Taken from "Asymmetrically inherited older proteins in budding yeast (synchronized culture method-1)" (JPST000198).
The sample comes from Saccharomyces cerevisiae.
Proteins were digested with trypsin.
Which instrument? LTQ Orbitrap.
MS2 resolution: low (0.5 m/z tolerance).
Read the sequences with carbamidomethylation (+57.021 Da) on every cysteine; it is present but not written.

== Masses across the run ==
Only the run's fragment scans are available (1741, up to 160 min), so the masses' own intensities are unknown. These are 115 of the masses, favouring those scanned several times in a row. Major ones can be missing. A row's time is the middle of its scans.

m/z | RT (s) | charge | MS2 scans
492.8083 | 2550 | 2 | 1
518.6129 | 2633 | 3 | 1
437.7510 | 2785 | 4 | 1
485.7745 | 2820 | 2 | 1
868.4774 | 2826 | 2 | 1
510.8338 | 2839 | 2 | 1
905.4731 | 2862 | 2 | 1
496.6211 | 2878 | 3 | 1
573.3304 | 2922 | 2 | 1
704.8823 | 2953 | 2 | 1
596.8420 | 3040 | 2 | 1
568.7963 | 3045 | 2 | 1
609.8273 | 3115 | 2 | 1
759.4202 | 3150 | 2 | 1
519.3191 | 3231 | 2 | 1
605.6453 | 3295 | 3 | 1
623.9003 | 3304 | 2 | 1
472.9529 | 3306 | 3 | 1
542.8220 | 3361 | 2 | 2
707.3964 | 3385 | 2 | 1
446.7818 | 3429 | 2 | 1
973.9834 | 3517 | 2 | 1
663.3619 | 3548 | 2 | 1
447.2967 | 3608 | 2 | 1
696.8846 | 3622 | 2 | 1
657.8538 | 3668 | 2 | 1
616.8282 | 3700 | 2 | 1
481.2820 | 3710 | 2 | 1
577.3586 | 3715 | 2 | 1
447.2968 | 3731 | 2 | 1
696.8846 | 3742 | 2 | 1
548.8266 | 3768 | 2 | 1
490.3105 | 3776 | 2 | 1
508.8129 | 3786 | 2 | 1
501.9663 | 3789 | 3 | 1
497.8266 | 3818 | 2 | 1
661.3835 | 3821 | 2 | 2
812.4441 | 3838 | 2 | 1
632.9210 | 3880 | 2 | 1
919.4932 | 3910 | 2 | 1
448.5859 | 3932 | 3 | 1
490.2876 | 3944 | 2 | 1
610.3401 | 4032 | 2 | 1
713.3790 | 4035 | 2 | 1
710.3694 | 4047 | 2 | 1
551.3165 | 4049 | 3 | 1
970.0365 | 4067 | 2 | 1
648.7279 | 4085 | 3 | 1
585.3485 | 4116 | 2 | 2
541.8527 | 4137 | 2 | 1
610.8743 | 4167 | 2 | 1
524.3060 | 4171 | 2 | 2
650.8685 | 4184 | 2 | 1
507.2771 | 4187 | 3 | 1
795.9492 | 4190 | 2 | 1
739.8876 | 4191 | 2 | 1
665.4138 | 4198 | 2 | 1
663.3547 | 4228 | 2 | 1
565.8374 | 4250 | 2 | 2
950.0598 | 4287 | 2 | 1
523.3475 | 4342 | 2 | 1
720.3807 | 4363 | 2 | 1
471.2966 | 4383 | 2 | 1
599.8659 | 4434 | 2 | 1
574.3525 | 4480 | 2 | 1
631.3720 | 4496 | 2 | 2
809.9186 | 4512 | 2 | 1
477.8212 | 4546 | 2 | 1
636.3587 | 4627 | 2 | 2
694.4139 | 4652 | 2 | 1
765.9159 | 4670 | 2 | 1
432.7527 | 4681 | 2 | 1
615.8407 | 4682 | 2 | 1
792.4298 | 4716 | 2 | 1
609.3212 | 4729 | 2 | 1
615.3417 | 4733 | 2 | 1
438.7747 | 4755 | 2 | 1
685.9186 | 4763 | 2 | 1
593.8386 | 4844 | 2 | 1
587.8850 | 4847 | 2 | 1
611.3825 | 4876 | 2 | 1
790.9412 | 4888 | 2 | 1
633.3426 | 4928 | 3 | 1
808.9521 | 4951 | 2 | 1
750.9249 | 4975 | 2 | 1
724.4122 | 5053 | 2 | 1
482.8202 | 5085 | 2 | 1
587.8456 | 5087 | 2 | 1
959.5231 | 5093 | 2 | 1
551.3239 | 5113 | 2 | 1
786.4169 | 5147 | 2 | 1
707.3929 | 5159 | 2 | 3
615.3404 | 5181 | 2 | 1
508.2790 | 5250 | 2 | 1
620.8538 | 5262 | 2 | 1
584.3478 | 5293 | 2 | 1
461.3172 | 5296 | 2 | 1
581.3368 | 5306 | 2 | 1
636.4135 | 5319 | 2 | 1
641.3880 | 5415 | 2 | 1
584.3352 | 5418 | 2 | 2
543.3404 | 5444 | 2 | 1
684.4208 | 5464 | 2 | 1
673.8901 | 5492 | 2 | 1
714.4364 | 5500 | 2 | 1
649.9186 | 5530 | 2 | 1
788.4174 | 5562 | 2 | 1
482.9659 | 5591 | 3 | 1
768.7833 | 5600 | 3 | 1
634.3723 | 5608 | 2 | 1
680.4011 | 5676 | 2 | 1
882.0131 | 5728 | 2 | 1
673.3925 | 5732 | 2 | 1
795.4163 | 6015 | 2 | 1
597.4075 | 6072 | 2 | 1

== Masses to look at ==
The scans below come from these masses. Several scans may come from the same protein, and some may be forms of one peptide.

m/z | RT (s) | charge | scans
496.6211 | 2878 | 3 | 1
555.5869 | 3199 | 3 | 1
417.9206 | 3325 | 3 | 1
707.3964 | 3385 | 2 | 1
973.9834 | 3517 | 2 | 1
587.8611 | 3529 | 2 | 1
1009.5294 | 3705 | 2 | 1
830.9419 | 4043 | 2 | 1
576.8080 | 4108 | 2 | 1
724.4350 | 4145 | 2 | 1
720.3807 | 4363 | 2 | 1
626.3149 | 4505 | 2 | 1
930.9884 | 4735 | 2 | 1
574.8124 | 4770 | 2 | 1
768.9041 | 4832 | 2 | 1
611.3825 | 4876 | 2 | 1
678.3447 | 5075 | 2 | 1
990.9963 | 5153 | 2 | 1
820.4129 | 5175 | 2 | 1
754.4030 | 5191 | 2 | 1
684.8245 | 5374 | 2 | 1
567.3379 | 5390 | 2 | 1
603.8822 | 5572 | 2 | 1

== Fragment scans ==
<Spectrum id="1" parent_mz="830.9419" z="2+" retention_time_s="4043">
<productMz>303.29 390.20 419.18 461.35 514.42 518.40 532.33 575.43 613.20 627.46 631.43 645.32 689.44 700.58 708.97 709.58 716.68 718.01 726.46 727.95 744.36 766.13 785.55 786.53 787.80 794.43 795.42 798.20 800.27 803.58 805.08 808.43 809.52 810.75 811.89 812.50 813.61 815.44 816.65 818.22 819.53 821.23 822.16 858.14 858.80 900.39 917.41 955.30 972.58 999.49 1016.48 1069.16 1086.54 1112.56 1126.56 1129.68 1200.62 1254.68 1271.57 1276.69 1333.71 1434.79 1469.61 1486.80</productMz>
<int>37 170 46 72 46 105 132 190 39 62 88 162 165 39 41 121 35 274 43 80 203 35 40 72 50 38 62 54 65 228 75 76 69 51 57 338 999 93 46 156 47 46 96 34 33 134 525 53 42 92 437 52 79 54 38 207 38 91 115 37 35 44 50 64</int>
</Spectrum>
Assigned peaks: 303.29 = y_2 +QR, 390.20 = y_3 +S, 461.35 = y_4 +A, 518.40 = y_5 +G, 575.43 = y_6 +G, 689.44 = y_7 +N, 803.58 = y_8 +N, 917.41 = y_9 +N, 1016.48 = y_10 +V, 1129.68 = y_11 +I, 1276.69 = y_12 +F, 1333.71 = y_13 +G, 1434.79 = y_14 +T, 718.01 = y_14++, 532.33 = b_5, 645.32 = b_6 +I, 744.36 = b_7 +V, 972.58 = b_9 +NN, 1086.54 = b_10 +N, 1200.62 = b_12 +GG, 1271.57 = b_13 +A, 1486.80 = b_15 +SQ, 900.39 = y_9-NH3, 999.49 = y_10-NH3, 1112.56 = y_11-NH3, 514.42 = b_5-H2O, 627.46 = b_6-H2O, 726.46 = b_7-H2O, 1126.56 = b_11-NH3, 1254.68 = b_13-NH3, 1469.61 = b_15-NH3, 822.16 = precursor-H2O++
Best candidate: IITGFIVNNNGGASQR
Probability correct: 0.99

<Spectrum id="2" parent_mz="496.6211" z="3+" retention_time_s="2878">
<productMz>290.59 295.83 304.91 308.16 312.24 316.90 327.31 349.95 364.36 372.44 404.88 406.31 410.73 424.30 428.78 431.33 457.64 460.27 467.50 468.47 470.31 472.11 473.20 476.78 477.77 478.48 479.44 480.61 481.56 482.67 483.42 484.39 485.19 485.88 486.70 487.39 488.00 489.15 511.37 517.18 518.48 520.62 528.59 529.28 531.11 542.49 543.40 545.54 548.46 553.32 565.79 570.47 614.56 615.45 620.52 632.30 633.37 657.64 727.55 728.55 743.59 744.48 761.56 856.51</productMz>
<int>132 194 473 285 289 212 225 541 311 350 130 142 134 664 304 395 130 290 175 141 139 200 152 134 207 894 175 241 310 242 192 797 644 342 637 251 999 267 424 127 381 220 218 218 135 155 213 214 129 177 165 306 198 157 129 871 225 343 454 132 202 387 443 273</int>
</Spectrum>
Assigned peaks: 431.33 = y_3 +LHR(+6.02), 518.48 = y_4 +S, 632.30 = y_5 +N, 761.56 = y_6 +E, 486.70 = y_8++ +PL, 727.55 = b_7, 364.36 = b_7++, 856.51 = b_8 +E, 428.78 = b_8++, 485.88 = b_9++ +N, 529.28 = b_10++ +S, 614.56 = b_6 or y_5-H2O, 633.37 = y_5 M+1, 728.55 = b_7 M+1
Best candidate: GIR(+6.02)PSPLENSLHR(+6.02)
Probability correct: 0.98

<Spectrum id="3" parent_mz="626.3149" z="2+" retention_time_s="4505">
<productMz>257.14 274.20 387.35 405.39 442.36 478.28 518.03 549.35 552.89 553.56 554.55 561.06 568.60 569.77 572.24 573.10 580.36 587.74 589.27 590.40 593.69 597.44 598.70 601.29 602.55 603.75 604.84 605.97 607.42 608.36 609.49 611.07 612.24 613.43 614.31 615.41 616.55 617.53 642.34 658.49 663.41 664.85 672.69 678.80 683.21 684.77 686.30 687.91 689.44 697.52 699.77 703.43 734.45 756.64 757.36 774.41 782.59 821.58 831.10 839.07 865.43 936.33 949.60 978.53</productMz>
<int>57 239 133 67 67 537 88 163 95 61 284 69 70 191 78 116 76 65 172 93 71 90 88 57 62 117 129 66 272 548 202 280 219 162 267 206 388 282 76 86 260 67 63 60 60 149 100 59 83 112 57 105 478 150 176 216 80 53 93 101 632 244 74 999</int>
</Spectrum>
Assigned peaks: 478.28 = y_4, 549.35 = y_5 +A, 663.41 = y_6 +N, 734.45 = y_7 +A, 865.43 = y_8 +M, 978.53 = y_9 +L, 569.77 = y_10++ +C, 274.20 = b_2 +IC, 387.35 = b_3 +L, 589.27 = b_5 +MA, 703.43 = b_6 +N, 774.41 = b_7 +A, 257.14 = b_2-NH3, 686.30 = b_6-NH3, 757.36 = b_7-NH3
Best candidate: ICLMANAPFSK
Probability correct: 0.99

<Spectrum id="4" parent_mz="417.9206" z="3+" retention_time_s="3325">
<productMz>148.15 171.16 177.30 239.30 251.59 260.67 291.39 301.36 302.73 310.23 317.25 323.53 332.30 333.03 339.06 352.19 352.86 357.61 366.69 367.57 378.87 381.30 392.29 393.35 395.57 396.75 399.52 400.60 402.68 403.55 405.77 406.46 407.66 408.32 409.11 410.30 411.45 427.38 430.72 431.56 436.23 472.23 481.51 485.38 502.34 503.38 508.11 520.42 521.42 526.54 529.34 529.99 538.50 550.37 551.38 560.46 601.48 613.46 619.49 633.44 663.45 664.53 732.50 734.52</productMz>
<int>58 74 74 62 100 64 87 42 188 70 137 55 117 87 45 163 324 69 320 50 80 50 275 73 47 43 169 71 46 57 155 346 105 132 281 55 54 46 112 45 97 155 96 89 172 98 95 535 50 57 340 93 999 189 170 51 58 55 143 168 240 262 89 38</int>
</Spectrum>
Assigned peaks: 520.42 = y_4, 381.30 = y_6++ +LQ, 302.73 = b_5++, 732.50 = b_6 +Q, 366.69 = b_6++, 502.34 = y_4-H2O, 521.42 = y_4 M+1
Best candidate: KQSFLQLFLK
Probability correct: 0.90

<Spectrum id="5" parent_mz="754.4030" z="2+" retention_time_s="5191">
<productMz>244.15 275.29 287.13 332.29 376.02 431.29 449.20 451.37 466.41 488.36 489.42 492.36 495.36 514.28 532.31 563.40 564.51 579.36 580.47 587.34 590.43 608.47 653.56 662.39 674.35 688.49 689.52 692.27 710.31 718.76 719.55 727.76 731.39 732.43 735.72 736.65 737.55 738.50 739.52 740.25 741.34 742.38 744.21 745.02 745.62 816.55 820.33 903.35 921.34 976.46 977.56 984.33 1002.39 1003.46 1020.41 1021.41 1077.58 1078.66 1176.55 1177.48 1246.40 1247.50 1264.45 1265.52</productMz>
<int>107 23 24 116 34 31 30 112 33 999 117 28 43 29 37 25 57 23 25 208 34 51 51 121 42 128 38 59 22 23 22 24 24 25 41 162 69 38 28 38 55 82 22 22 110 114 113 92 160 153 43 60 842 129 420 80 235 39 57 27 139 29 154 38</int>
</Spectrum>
Assigned peaks: 244.15 = y_2 +PK, 488.36 = y_4 +PF, 587.34 = y_5 +V, 688.49 = y_6 +T, 816.55 = y_8 +GA, 976.46 = y_9 +C, 1077.58 = y_10 +T, 1176.55 = y_11 +V, 662.39 = y_12++ +F, 332.29 = b_3 +ALF, 431.29 = b_4 +V, 532.31 = b_5 +T, 692.27 = b_6 +C, 820.33 = b_8 +GA, 921.34 = b_9 +T, 1020.41 = b_10 +V, 1264.45 = b_12 +PF, 741.34 = y_7-H2O, 742.38 = y_7-NH3, 514.28 = b_5-H2O, 674.35 = b_6-H2O, 731.39 = b_7-H2O, 903.35 = b_9-H2O, 1002.39 = b_10-H2O, 745.62 = precursor-H2O++, 489.42 = y_4 M+1, 689.52 = y_6 M+1, 977.56 = y_9 M+1, 1003.46 = b_10-H2O M+1, 1021.41 = b_10 M+1, 1078.66 = y_10 M+1, 1177.48 = y_11 M+1, 1265.52 = b_12 M+1
Best candidate: ALFVTCGATVPFPK
Probability correct: 0.99

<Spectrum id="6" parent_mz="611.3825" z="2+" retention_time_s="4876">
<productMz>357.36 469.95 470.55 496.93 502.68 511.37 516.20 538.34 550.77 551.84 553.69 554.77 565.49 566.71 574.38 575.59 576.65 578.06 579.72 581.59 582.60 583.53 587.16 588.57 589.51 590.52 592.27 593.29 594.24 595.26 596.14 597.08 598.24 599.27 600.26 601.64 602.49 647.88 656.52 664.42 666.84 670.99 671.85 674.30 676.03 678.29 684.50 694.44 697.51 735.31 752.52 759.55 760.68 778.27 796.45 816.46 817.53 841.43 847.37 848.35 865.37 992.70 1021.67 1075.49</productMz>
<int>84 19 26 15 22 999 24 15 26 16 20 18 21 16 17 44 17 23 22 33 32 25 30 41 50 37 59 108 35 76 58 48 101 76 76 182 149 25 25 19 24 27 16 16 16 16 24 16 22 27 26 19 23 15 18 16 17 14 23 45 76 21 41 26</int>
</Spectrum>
Assigned peaks: 357.36 = y_3 +PIK, 470.55 = y_4 +L, 697.51 = y_6 +NL, 1021.67 = y_9 +PQV, 511.37 = y_9++, 752.52 = b_7
Best candidate: LSPQVNLLPIK
Probability correct: 0.99

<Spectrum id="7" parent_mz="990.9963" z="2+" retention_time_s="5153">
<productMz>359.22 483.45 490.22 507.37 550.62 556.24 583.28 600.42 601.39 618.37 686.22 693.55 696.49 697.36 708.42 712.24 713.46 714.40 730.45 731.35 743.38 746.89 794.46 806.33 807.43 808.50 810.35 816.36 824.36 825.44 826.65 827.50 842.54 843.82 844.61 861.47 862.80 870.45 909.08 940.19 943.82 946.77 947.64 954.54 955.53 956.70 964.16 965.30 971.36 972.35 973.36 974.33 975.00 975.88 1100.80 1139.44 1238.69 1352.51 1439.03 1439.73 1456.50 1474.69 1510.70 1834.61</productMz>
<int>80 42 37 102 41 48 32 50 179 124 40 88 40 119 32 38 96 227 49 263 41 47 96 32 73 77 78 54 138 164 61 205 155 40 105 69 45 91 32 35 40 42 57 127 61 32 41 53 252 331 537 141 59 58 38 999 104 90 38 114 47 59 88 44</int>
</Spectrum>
Assigned peaks: 507.37 = y_4, 693.55 = y_5 +W, 794.46 = y_6 +T, 1139.44 = y_9 +FPT, 1238.69 = y_10 +V, 1352.51 = y_11 +N, 1439.73 = y_12 +S, 1510.70 = y_13 +A, 870.45 = y_15++ +TQ, 743.38 = b_7, 842.54 = b_8 +V, 1474.69 = b_13, 490.22 = y_4-NH3, 824.36 = b_8-H2O, 825.44 = b_8-NH3, 971.36 = b_9-H2O, 972.35 = b_9-NH3, 601.39 = a_6
Best candidate: LQTQASNVFPTTWSCIK
Probability correct: 0.99

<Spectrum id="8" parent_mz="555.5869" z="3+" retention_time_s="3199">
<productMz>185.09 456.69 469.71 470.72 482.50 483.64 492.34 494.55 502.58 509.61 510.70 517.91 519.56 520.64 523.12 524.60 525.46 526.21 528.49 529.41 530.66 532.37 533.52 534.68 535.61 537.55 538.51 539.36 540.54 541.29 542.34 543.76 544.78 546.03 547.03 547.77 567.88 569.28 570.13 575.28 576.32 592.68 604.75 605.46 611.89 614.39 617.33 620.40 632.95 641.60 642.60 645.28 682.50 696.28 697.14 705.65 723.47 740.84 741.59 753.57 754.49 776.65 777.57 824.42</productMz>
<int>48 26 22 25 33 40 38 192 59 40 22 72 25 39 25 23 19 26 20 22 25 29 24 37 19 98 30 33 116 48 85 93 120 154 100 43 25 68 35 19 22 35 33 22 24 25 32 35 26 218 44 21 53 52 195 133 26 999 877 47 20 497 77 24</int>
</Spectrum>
Assigned peaks: 569.28 = y_4, 682.50 = y_5 +L, 824.42 = y_7 +AA, 641.60 = y_10++ +CCH, 705.65 = y_11++ +Q, 740.84 = y_12++ +A, 494.55 = y_12+++, 776.65 = y_13++ +A, 185.09 = b_2 +IA
Best candidate: IAAQCCHAALSCFR
Probability correct: 0.99

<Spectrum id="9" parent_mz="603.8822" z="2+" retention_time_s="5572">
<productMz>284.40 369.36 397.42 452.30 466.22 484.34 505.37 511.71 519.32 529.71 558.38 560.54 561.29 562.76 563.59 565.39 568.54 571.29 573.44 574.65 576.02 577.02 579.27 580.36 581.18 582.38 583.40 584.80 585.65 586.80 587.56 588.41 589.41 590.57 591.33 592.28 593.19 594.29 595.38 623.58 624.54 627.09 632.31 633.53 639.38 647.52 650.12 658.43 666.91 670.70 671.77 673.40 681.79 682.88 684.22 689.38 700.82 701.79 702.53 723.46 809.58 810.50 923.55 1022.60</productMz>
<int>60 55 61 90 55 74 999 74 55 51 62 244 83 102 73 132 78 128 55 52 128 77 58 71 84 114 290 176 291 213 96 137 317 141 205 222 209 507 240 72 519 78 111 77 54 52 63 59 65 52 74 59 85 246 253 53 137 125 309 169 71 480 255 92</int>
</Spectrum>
Assigned peaks: 624.54 = y_5, 723.46 = y_6 +V, 810.50 = y_7 +S, 923.55 = y_8 +I, 1022.60 = y_9 +V, 484.34 = b_5, 583.40 = b_6 +V, 466.22 = b_5-H2O, 565.39 = b_6-H2O, 369.36 = a_4
Best candidate: IAVISVLPNFK(+6.02)
Probability correct: 0.98

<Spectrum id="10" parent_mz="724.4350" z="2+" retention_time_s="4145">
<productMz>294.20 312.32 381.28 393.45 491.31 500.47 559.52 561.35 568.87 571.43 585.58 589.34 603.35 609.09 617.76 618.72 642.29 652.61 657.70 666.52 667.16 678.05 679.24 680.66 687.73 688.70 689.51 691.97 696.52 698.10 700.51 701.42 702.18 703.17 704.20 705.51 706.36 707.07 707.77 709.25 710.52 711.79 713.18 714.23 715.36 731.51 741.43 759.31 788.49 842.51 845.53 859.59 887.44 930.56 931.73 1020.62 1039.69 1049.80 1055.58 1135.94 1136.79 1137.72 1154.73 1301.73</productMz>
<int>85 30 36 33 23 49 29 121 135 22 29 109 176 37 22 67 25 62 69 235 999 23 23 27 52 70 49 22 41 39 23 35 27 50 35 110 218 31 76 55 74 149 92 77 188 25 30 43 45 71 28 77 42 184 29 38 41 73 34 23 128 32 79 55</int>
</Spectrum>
Assigned peaks: 603.35 = y_5, 731.51 = y_6 +K, 859.59 = y_7 +K, 1055.58 = y_9 +VP, 1154.73 = y_10 +V, 294.20 = b_3 +VPP, 589.34 = b_6 +VVP, 845.53 = b_8 +KK, 1301.73 = b_12, 842.51 = y_7-NH3, 1136.79 = y_10-H2O, 568.87 = y_10-H2O++, 571.43 = b_6-H2O, 700.51 = b_7-NH3, 561.35 = a_6, 715.36 = precursor-H2O++
Best candidate: VPPVVPKKNDNLK
Probability correct: 0.98

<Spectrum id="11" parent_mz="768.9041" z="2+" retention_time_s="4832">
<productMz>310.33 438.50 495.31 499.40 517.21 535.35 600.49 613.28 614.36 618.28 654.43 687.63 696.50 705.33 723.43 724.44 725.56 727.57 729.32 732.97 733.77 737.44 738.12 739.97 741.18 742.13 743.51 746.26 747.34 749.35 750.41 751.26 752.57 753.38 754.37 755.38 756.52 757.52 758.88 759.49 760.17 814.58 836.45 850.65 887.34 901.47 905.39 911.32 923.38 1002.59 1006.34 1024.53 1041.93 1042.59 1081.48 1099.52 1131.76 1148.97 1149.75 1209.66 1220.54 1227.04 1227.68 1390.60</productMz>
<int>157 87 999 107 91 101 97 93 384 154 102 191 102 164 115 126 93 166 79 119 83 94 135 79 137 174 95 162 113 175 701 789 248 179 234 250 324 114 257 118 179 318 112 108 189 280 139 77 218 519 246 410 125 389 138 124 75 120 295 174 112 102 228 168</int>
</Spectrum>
Assigned peaks: 614.36 = y_5, 727.57 = y_6 +I, 814.58 = y_7 +S, 901.47 = y_8 +S, 1002.59 = y_9 +T, 1149.75 = y_10 +F, 1220.54 = y_11 +A, 535.35 = b_6, 723.43 = b_8 +TS, 923.38 = b_10 +SI, 1131.76 = y_10-H2O, 517.21 = b_6-H2O, 618.28 = b_7-H2O, 705.33 = b_8-H2O, 905.39 = b_10-H2O, 760.17 = precursor-H2O++
Best candidate: GSTAAFTSSILGQYK(+6.02)
Probability correct: 0.99

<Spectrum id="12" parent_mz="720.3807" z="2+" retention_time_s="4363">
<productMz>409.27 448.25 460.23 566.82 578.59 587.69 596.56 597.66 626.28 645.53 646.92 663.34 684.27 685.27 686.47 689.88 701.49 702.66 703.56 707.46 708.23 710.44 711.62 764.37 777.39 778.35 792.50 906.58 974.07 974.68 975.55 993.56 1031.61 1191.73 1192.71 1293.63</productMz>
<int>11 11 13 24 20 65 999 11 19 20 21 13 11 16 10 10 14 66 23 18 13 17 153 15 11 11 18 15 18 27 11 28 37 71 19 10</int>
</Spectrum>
Assigned peaks: 645.53 = y_6, 993.56 = y_9 +SNF, 1191.73 = y_11 +PT, 596.56 = y_11++, 646.92 = y_12++ +T, 711.62 = precursor-H2O++, 1192.71 = y_11 M+1
Best candidate: FTPTSNFGQSIIK
Probability correct: 0.99

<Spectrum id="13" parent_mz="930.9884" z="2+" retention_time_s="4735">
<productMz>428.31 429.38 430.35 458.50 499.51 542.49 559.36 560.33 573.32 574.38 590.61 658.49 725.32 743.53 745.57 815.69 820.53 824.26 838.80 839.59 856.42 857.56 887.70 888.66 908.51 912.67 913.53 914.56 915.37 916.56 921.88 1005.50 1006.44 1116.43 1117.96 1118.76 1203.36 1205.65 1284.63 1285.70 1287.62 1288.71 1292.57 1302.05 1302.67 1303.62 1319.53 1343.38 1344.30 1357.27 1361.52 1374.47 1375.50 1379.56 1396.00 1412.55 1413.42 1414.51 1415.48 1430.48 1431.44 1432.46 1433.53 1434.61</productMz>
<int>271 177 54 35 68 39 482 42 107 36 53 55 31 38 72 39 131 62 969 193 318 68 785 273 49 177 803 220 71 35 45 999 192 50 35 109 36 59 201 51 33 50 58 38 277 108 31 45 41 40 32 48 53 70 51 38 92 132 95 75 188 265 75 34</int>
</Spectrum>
Assigned peaks: 559.36 = y_5, 658.49 = y_6 +V, 745.57 = y_7 +S, 908.51 = y_8 +Y, 1005.50 = y_9 +P, 1118.76 = y_10 +I, 1205.65 = y_11 +S, 1292.57 = y_12 +S, 1379.56 = y_13 +S, 838.80 = y_16++ +PSL, 743.53 = b_8, 856.42 = b_9 +I, 1116.43 = b_11 +PY, 1302.67 = b_13 +SV, 725.32 = b_8-H2O, 1284.63 = b_13-H2O, 560.33 = y_5 M+1, 857.56 = b_9 M+1, 1006.44 = y_9 M+1, 1285.70 = b_13-H2O M+1, 1303.62 = b_13 M+1
Best candidate: AIPSLSSSIPYSVPNSNK
Probability correct: 0.99

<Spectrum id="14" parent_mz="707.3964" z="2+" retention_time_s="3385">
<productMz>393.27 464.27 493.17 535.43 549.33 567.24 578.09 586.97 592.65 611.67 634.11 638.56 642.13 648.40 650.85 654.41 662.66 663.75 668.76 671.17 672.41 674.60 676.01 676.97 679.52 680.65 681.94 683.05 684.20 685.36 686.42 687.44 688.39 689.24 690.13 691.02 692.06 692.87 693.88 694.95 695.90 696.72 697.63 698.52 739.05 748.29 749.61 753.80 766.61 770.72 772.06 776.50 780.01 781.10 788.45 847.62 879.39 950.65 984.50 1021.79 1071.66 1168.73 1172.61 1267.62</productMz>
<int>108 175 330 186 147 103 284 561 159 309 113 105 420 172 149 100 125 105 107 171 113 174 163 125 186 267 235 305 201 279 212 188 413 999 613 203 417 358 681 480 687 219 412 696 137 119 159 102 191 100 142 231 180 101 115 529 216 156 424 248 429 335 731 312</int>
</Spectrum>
Assigned peaks: 393.27 = y_3 +FVK, 464.27 = y_4 +A, 535.43 = y_5 +A, 648.40 = y_6 +I, 776.50 = y_7 +Q, 847.62 = y_8 +A, 984.50 = y_9 +H, 493.17 = y_9++, 1071.66 = y_10 +S, 1172.61 = y_11 +T, 586.97 = y_11++, 567.24 = b_5, 638.56 = b_6 +A, 766.61 = b_7 +Q, 879.39 = b_8 +I, 950.65 = b_9 +A, 1021.79 = b_10 +A, 1168.73 = b_11 +F, 1267.62 = b_12 +V, 549.33 = b_5-H2O, 748.29 = b_7-H2O, 698.52 = precursor-H2O++
Best candidate: IQTSHAQIAAFVK
Probability correct: 0.99

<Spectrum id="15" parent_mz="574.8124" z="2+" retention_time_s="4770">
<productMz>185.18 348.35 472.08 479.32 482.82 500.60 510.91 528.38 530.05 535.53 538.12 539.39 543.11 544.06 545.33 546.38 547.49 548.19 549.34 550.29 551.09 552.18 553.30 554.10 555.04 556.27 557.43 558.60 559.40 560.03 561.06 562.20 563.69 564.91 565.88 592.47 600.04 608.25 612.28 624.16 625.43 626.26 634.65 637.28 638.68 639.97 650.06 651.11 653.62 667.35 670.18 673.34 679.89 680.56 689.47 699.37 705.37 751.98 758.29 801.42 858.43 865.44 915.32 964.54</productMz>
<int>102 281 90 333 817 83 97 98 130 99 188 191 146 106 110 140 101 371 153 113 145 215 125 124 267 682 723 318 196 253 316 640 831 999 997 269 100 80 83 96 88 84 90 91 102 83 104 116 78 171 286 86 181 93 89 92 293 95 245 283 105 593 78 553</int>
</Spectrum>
Assigned peaks: 348.35 = y_4, 479.32 = y_5 +M, 592.47 = y_6 +L, 705.37 = y_7 +L, 865.44 = y_8 +C, 964.54 = y_9 +V, 482.82 = y_9++, 185.18 = b_2 +AI, 557.43 = b_5 +VCL, 801.42 = b_7 +LM, 858.43 = b_8 +G, 915.32 = b_9 +G, 539.39 = b_5-H2O or y_10++, 558.60 = b_5 M+1
Best candidate: AIVCLLMGGSK
Probability correct: 0.99

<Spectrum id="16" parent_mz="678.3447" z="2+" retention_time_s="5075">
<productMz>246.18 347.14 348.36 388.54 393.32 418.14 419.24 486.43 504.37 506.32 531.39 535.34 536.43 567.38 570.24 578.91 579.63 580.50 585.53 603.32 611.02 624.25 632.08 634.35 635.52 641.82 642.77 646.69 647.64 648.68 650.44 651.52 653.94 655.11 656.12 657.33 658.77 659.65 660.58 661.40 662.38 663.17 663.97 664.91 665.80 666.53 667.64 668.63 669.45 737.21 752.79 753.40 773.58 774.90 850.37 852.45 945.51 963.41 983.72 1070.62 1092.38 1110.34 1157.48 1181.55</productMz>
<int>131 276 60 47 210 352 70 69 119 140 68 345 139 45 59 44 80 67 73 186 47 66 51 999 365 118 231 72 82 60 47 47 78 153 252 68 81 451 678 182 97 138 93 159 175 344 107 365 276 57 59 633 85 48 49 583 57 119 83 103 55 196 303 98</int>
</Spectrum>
Assigned peaks: 246.18 = y_2 +AR, 393.32 = y_3 +F, 506.32 = y_4 +I, 666.53 = y_5 +C, 753.40 = y_6 +S, 852.45 = y_7 +V, 1070.62 = y_9 +SM, 1157.48 = y_10 +S, 579.63 = y_10++, 504.37 = b_5, 603.32 = b_6 +V, 850.37 = b_8 +SC, 963.41 = b_9 +I, 1181.55 = b_11 +FA, 570.24 = y_10-H2O++, 945.51 = b_9-H2O, 667.64 = y_5 M+1
Best candidate: VVSSMVSCIFAR
Probability correct: 0.99

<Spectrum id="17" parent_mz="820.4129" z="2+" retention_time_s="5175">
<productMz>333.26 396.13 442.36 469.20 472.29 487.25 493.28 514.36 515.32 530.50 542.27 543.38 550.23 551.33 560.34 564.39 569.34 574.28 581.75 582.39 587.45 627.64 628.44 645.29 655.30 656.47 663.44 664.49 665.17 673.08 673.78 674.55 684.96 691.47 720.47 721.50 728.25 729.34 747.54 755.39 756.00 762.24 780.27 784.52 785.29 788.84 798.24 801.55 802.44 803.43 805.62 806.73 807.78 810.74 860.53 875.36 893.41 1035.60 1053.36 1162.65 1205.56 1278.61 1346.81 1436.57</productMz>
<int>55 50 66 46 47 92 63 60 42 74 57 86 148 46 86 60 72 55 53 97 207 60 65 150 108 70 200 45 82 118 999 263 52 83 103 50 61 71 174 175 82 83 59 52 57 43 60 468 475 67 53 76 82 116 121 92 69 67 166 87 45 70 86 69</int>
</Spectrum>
Assigned peaks: 530.50 = y_6, 587.45 = y_7 +G, 747.54 = y_8 +C, 860.53 = y_9 +L, 487.25 = y_10++ +L, 1205.56 = y_12 +TM, 684.96 = y_13++ +Y, 893.41 = b_8, 1053.36 = b_9 +C, 1278.61 = b_12 +GPA, 569.34 = y_7-H2O, 729.34 = y_8-H2O, 1035.60 = b_9-H2O
Best candidate: GITYTMLLCGPAGTGK
Probability correct: 0.99

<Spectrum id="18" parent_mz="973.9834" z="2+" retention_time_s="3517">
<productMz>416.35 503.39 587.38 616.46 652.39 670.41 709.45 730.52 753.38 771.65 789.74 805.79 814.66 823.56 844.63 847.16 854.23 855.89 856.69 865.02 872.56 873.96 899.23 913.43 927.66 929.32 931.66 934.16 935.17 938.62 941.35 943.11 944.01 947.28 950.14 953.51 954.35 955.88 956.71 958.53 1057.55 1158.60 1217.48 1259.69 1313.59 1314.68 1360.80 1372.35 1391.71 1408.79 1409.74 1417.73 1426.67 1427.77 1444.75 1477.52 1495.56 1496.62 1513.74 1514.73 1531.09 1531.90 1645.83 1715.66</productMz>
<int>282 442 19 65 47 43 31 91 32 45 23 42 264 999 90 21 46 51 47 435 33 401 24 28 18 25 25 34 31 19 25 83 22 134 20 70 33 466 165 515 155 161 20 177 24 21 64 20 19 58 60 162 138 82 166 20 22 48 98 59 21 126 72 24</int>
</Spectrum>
Assigned peaks: 416.35 = y_4, 503.39 = y_5 +S, 616.46 = y_6 +I, 730.52 = y_7 +N, 844.63 = y_8 +N, 958.53 = y_9 +N, 1057.55 = y_10 +V, 1158.60 = y_11 +T, 1259.69 = y_12 +T, 1360.80 = y_13 +T, 1417.73 = y_14 +G, 709.45 = y_14++, 1645.83 = y_16 +PM, 823.56 = y_16++, 873.96 = y_17++ +T, 587.38 = b_6, 1444.75 = b_14, 1531.90 = b_15 +S, 814.66 = y_16-H2O++, 865.02 = y_17-H2O++, 670.41 = b_7-H2O, 872.56 = b_9-H2O, 1313.59 = b_13-H2O, 1426.67 = b_14-H2O, 1513.74 = b_15-H2O
Best candidate: VTTPMGTTTVNNNISPSGR
Probability correct: 0.99

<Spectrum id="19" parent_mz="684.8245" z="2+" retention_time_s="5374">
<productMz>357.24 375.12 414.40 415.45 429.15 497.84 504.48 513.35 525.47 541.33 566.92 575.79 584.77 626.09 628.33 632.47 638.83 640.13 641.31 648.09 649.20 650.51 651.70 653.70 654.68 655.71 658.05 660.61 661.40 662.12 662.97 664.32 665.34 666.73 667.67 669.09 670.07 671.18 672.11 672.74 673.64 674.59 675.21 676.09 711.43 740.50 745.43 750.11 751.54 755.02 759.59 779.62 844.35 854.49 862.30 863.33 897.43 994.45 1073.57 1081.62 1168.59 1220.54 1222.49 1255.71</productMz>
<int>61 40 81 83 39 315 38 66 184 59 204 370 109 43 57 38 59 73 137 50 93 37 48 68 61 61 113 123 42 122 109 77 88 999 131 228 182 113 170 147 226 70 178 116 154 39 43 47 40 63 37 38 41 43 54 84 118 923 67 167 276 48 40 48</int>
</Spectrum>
Assigned peaks: 525.47 = y_4, 711.43 = y_5 +W, 897.43 = y_6 +W, 994.45 = y_7 +P, 497.84 = y_7++, 1081.62 = y_8 +S, 541.33 = y_8++, 1168.59 = y_9 +S, 584.77 = y_9++, 1255.71 = y_10 +S, 628.33 = y_10++, 375.12 = b_4, 844.35 = b_7 +PWW, 1222.49 = b_10 +CFA, 575.79 = y_9-H2O++, 357.24 = b_4-H2O
Best candidate: ISSSPWWCFAK
Probability correct: 0.99

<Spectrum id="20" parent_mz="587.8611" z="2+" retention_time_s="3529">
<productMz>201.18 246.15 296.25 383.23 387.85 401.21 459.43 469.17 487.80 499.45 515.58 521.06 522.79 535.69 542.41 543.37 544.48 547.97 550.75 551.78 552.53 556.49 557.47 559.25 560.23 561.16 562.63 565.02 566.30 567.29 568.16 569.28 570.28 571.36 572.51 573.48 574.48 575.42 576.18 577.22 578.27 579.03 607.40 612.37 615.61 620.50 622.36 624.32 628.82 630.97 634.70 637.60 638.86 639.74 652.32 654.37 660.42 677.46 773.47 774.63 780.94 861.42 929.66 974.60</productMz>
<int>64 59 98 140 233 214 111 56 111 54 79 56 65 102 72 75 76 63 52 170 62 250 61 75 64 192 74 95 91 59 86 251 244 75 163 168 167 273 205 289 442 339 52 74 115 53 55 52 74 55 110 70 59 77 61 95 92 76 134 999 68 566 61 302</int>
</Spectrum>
Assigned peaks: 677.46 = y_7, 774.63 = y_8 +P, 387.85 = y_8++, 861.42 = y_9 +S, 974.60 = y_10 +I, 487.80 = y_10++, 201.18 = b_2 +VT, 401.21 = b_4 +IS, 569.28 = b_6 +PA, 660.42 = y_7-NH3, 296.25 = b_3-H2O, 383.23 = b_4-H2O, 622.36 = b_7-H2O, 612.37 = a_7
Best candidate: VTISPAAPTALK(+6.02)
Probability correct: 0.99

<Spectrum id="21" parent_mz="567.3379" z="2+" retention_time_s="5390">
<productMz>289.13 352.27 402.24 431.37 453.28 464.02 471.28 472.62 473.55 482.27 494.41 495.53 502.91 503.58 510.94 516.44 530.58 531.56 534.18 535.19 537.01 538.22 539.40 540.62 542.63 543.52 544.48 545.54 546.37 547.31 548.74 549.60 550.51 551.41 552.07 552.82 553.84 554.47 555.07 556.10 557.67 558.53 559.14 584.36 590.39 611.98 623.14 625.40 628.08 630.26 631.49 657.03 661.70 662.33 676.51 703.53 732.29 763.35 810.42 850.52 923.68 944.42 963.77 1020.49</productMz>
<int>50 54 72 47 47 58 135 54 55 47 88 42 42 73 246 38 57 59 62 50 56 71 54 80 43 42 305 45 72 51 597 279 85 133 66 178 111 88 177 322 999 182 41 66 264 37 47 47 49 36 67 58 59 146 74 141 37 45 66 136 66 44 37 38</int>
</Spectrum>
Assigned peaks: 402.24 = y_3 +INR, 590.39 = y_5 +ST, 703.53 = y_6 +L, 352.27 = y_6++, 850.52 = y_7 +F, 431.37 = b_4, 544.48 = b_5 +L, 631.49 = b_6 +S, 516.44 = a_5, 545.54 = b_5 M+1
Best candidate: GILFLSTINR
Probability correct: 0.99

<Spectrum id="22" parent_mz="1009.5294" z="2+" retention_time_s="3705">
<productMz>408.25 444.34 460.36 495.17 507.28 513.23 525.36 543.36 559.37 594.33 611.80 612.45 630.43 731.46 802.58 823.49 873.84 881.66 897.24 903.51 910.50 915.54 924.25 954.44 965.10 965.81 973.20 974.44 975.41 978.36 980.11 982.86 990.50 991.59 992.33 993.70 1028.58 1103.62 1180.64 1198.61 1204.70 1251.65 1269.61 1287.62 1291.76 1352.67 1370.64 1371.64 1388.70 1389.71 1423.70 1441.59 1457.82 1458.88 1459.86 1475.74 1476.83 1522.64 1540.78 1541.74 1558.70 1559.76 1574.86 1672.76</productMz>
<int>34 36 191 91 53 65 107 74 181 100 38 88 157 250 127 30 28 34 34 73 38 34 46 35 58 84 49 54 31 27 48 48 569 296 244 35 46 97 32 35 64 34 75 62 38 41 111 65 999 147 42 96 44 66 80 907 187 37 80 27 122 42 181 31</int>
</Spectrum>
Assigned peaks: 460.36 = y_4, 559.37 = y_5 +V, 731.46 = y_7 +TA, 802.58 = y_8 +A, 903.51 = y_9 +T, 990.50 = y_10 +S, 1103.62 = y_11 +I, 1204.70 = y_12 +T, 1291.76 = y_13 +S, 1388.70 = y_14 +P, 1475.74 = y_15 +S, 1574.86 = y_16 +V, 823.49 = y_17++ +A, 444.34 = b_5, 543.36 = b_6 +V, 915.54 = b_10, 1028.58 = b_11 +I, 1287.62 = b_14 +STA, 1459.86 = b_16 +TA, 1457.82 = y_15-H2O, 525.36 = b_6-H2O, 1198.61 = b_13-H2O, 1540.78 = b_17-H2O, 612.45 = b_7-H2O or y_6-H2O, 630.43 = y_6 or b_7, 1370.64 = b_15-H2O or y_14-H2O, 991.59 = y_10 M+1, 1389.71 = y_14 M+1, 1476.83 = y_15 M+1, 1541.74 = b_17-H2O M+1
Best candidate: VATTAVSPSTISTATAVNNGR
Probability correct: 0.99

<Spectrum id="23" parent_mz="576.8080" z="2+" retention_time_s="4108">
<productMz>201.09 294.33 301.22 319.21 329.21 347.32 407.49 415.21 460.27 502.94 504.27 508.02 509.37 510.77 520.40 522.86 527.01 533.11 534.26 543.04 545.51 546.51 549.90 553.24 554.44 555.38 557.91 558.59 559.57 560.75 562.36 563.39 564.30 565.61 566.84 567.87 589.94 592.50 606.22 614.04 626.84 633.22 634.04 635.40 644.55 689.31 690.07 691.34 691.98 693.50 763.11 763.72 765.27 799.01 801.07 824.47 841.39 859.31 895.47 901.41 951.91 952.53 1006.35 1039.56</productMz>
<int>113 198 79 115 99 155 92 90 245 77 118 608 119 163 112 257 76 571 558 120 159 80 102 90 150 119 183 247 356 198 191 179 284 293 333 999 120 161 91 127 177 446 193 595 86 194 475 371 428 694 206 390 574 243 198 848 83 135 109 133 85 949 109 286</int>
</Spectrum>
Assigned peaks: 294.33 = y_2 +FK, 592.50 = y_5 +NAI, 693.50 = y_6 +T, 347.32 = y_6++, 824.47 = y_7 +M, 895.47 = y_8 +A, 952.53 = y_9 +G, 1039.56 = y_10 +S, 520.40 = y_10++, 201.09 = b_2 +IS, 329.21 = b_4 +GA, 460.27 = b_5 +M, 841.39 = b_9-H2O, 301.22 = a_4, 567.87 = precursor-H2O++
Best candidate: ISGAMTNAIFK
Probability correct: 0.99

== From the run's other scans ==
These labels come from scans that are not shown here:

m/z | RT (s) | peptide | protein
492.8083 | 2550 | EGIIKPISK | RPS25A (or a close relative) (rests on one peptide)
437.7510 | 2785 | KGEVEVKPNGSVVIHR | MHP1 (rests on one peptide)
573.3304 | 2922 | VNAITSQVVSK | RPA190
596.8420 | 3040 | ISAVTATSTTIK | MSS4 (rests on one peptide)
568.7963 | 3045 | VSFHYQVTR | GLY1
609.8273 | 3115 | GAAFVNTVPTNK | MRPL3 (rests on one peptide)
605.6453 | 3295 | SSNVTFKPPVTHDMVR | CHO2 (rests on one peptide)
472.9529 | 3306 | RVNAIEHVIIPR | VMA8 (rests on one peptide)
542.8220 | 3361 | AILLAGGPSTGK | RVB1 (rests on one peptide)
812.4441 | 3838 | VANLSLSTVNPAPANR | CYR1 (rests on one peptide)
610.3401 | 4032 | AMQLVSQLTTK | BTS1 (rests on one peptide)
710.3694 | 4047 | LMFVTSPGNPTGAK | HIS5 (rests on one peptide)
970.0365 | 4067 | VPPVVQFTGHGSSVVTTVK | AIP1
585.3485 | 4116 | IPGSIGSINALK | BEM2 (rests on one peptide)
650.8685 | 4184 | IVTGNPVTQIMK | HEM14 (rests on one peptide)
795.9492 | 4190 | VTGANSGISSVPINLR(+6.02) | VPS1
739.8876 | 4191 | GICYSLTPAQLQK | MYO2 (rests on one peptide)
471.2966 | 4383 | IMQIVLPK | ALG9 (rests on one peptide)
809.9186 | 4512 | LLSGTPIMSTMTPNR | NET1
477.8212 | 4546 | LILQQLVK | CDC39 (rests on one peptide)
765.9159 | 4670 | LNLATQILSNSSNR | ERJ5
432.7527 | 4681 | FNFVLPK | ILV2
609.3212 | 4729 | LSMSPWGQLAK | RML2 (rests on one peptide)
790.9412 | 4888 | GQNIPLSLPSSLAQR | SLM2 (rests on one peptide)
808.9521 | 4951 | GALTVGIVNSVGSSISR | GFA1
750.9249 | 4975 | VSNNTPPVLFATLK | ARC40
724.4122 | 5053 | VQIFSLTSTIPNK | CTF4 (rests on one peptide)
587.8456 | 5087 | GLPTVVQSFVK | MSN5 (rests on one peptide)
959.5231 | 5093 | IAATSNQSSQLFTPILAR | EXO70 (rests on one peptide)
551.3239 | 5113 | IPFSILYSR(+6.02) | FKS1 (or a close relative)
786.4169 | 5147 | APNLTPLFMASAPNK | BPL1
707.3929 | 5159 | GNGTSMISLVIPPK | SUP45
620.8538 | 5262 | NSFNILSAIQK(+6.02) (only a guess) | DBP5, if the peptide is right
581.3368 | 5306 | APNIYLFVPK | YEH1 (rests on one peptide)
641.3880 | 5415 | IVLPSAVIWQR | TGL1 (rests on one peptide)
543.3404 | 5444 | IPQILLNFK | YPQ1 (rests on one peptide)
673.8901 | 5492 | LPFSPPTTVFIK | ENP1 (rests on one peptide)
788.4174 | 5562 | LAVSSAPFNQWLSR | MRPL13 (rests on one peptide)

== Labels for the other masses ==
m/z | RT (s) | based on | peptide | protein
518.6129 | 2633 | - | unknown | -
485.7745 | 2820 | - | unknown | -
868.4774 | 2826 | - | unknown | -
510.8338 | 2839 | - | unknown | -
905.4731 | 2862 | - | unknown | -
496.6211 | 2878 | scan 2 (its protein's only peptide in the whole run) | GIR(+6.02)PSPLENSLHR(+6.02) | SHO1 (rests on one peptide)
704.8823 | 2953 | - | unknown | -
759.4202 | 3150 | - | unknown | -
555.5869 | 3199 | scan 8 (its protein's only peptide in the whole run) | IAAQCCHAALSCFR | PTH2 (rests on one peptide)
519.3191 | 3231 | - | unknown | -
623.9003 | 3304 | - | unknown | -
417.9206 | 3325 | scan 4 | KQSFLQLFLK | BNR1
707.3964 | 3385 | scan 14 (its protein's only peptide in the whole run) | IQTSHAQIAAFVK | PEX11 (rests on one peptide)
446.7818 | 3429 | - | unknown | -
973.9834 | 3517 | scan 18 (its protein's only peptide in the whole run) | VTTPMGTTTVNNNISPSGR | SIN3 (rests on one peptide)
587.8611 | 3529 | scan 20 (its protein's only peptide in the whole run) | VTISPAAPTALK(+6.02) | UTP10 (rests on one peptide)
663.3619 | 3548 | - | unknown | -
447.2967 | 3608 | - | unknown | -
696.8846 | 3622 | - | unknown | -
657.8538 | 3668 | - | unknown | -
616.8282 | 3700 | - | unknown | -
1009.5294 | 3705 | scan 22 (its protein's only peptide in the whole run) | VATTAVSPSTISTATAVNNGR | PHO23 (rests on one peptide)
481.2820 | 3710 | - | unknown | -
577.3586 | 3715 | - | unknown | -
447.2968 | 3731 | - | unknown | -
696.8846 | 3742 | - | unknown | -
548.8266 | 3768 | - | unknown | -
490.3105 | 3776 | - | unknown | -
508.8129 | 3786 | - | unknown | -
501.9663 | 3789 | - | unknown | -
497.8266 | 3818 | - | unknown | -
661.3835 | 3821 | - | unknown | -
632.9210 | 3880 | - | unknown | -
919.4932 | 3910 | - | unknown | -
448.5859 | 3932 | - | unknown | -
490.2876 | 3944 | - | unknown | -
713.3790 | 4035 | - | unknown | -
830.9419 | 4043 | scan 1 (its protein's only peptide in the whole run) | IITGFIVNNNGGASQR | MPT5 (rests on one peptide)
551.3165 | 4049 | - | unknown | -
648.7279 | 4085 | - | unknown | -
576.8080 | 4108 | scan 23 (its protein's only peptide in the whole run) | ISGAMTNAIFK | CKI1 (rests on one peptide)
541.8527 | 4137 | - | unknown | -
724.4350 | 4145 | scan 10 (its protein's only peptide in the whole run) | VPPVVPKKNDNLK | AIM3 (rests on one peptide)
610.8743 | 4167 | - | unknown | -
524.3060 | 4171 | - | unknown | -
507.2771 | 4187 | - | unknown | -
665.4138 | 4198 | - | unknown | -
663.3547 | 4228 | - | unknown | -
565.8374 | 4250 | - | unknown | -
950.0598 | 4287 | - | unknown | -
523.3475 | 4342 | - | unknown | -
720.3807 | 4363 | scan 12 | FTPTSNFGQSIIK | EDE1
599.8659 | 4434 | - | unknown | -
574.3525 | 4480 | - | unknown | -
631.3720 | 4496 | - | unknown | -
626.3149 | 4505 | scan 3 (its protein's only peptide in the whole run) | ICLMANAPFSK | DPH2 (rests on one peptide)
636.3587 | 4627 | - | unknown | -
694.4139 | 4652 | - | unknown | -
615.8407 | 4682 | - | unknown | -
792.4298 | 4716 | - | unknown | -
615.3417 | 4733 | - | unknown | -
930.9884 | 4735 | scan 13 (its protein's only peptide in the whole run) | AIPSLSSSIPYSVPNSNK | NPR1 (rests on one peptide)
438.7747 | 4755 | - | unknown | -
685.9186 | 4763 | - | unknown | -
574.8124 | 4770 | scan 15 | AIVCLLMGGSK | MCM5
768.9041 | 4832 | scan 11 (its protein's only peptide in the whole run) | GSTAAFTSSILGQYK(+6.02) | MET7 (rests on one peptide)
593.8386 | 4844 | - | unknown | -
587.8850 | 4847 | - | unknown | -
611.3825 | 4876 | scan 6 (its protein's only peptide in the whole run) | LSPQVNLLPIK | ORC4 (rests on one peptide)
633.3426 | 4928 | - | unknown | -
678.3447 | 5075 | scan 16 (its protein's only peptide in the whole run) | VVSSMVSCIFAR | ARG3 (rests on one peptide)
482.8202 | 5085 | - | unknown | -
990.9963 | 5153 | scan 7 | LQTQASNVFPTTWSCIK | ORT1
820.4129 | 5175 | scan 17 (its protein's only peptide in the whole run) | GITYTMLLCGPAGTGK | SHS1 (rests on one peptide)
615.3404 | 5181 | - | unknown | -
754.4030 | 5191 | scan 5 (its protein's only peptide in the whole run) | ALFVTCGATVPFPK | ALG13 (rests on one peptide)
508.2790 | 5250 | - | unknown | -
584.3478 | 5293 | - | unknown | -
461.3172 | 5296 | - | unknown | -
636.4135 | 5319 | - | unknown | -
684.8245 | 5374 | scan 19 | ISSSPWWCFAK | RQC2
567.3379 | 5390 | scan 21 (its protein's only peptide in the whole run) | GILFLSTINR | COQ3 (rests on one peptide)
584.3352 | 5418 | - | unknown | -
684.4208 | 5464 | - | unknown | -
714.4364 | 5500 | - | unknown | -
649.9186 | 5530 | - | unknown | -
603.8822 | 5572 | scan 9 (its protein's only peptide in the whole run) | IAVISVLPNFK(+6.02) | UTP20 (rests on one peptide)
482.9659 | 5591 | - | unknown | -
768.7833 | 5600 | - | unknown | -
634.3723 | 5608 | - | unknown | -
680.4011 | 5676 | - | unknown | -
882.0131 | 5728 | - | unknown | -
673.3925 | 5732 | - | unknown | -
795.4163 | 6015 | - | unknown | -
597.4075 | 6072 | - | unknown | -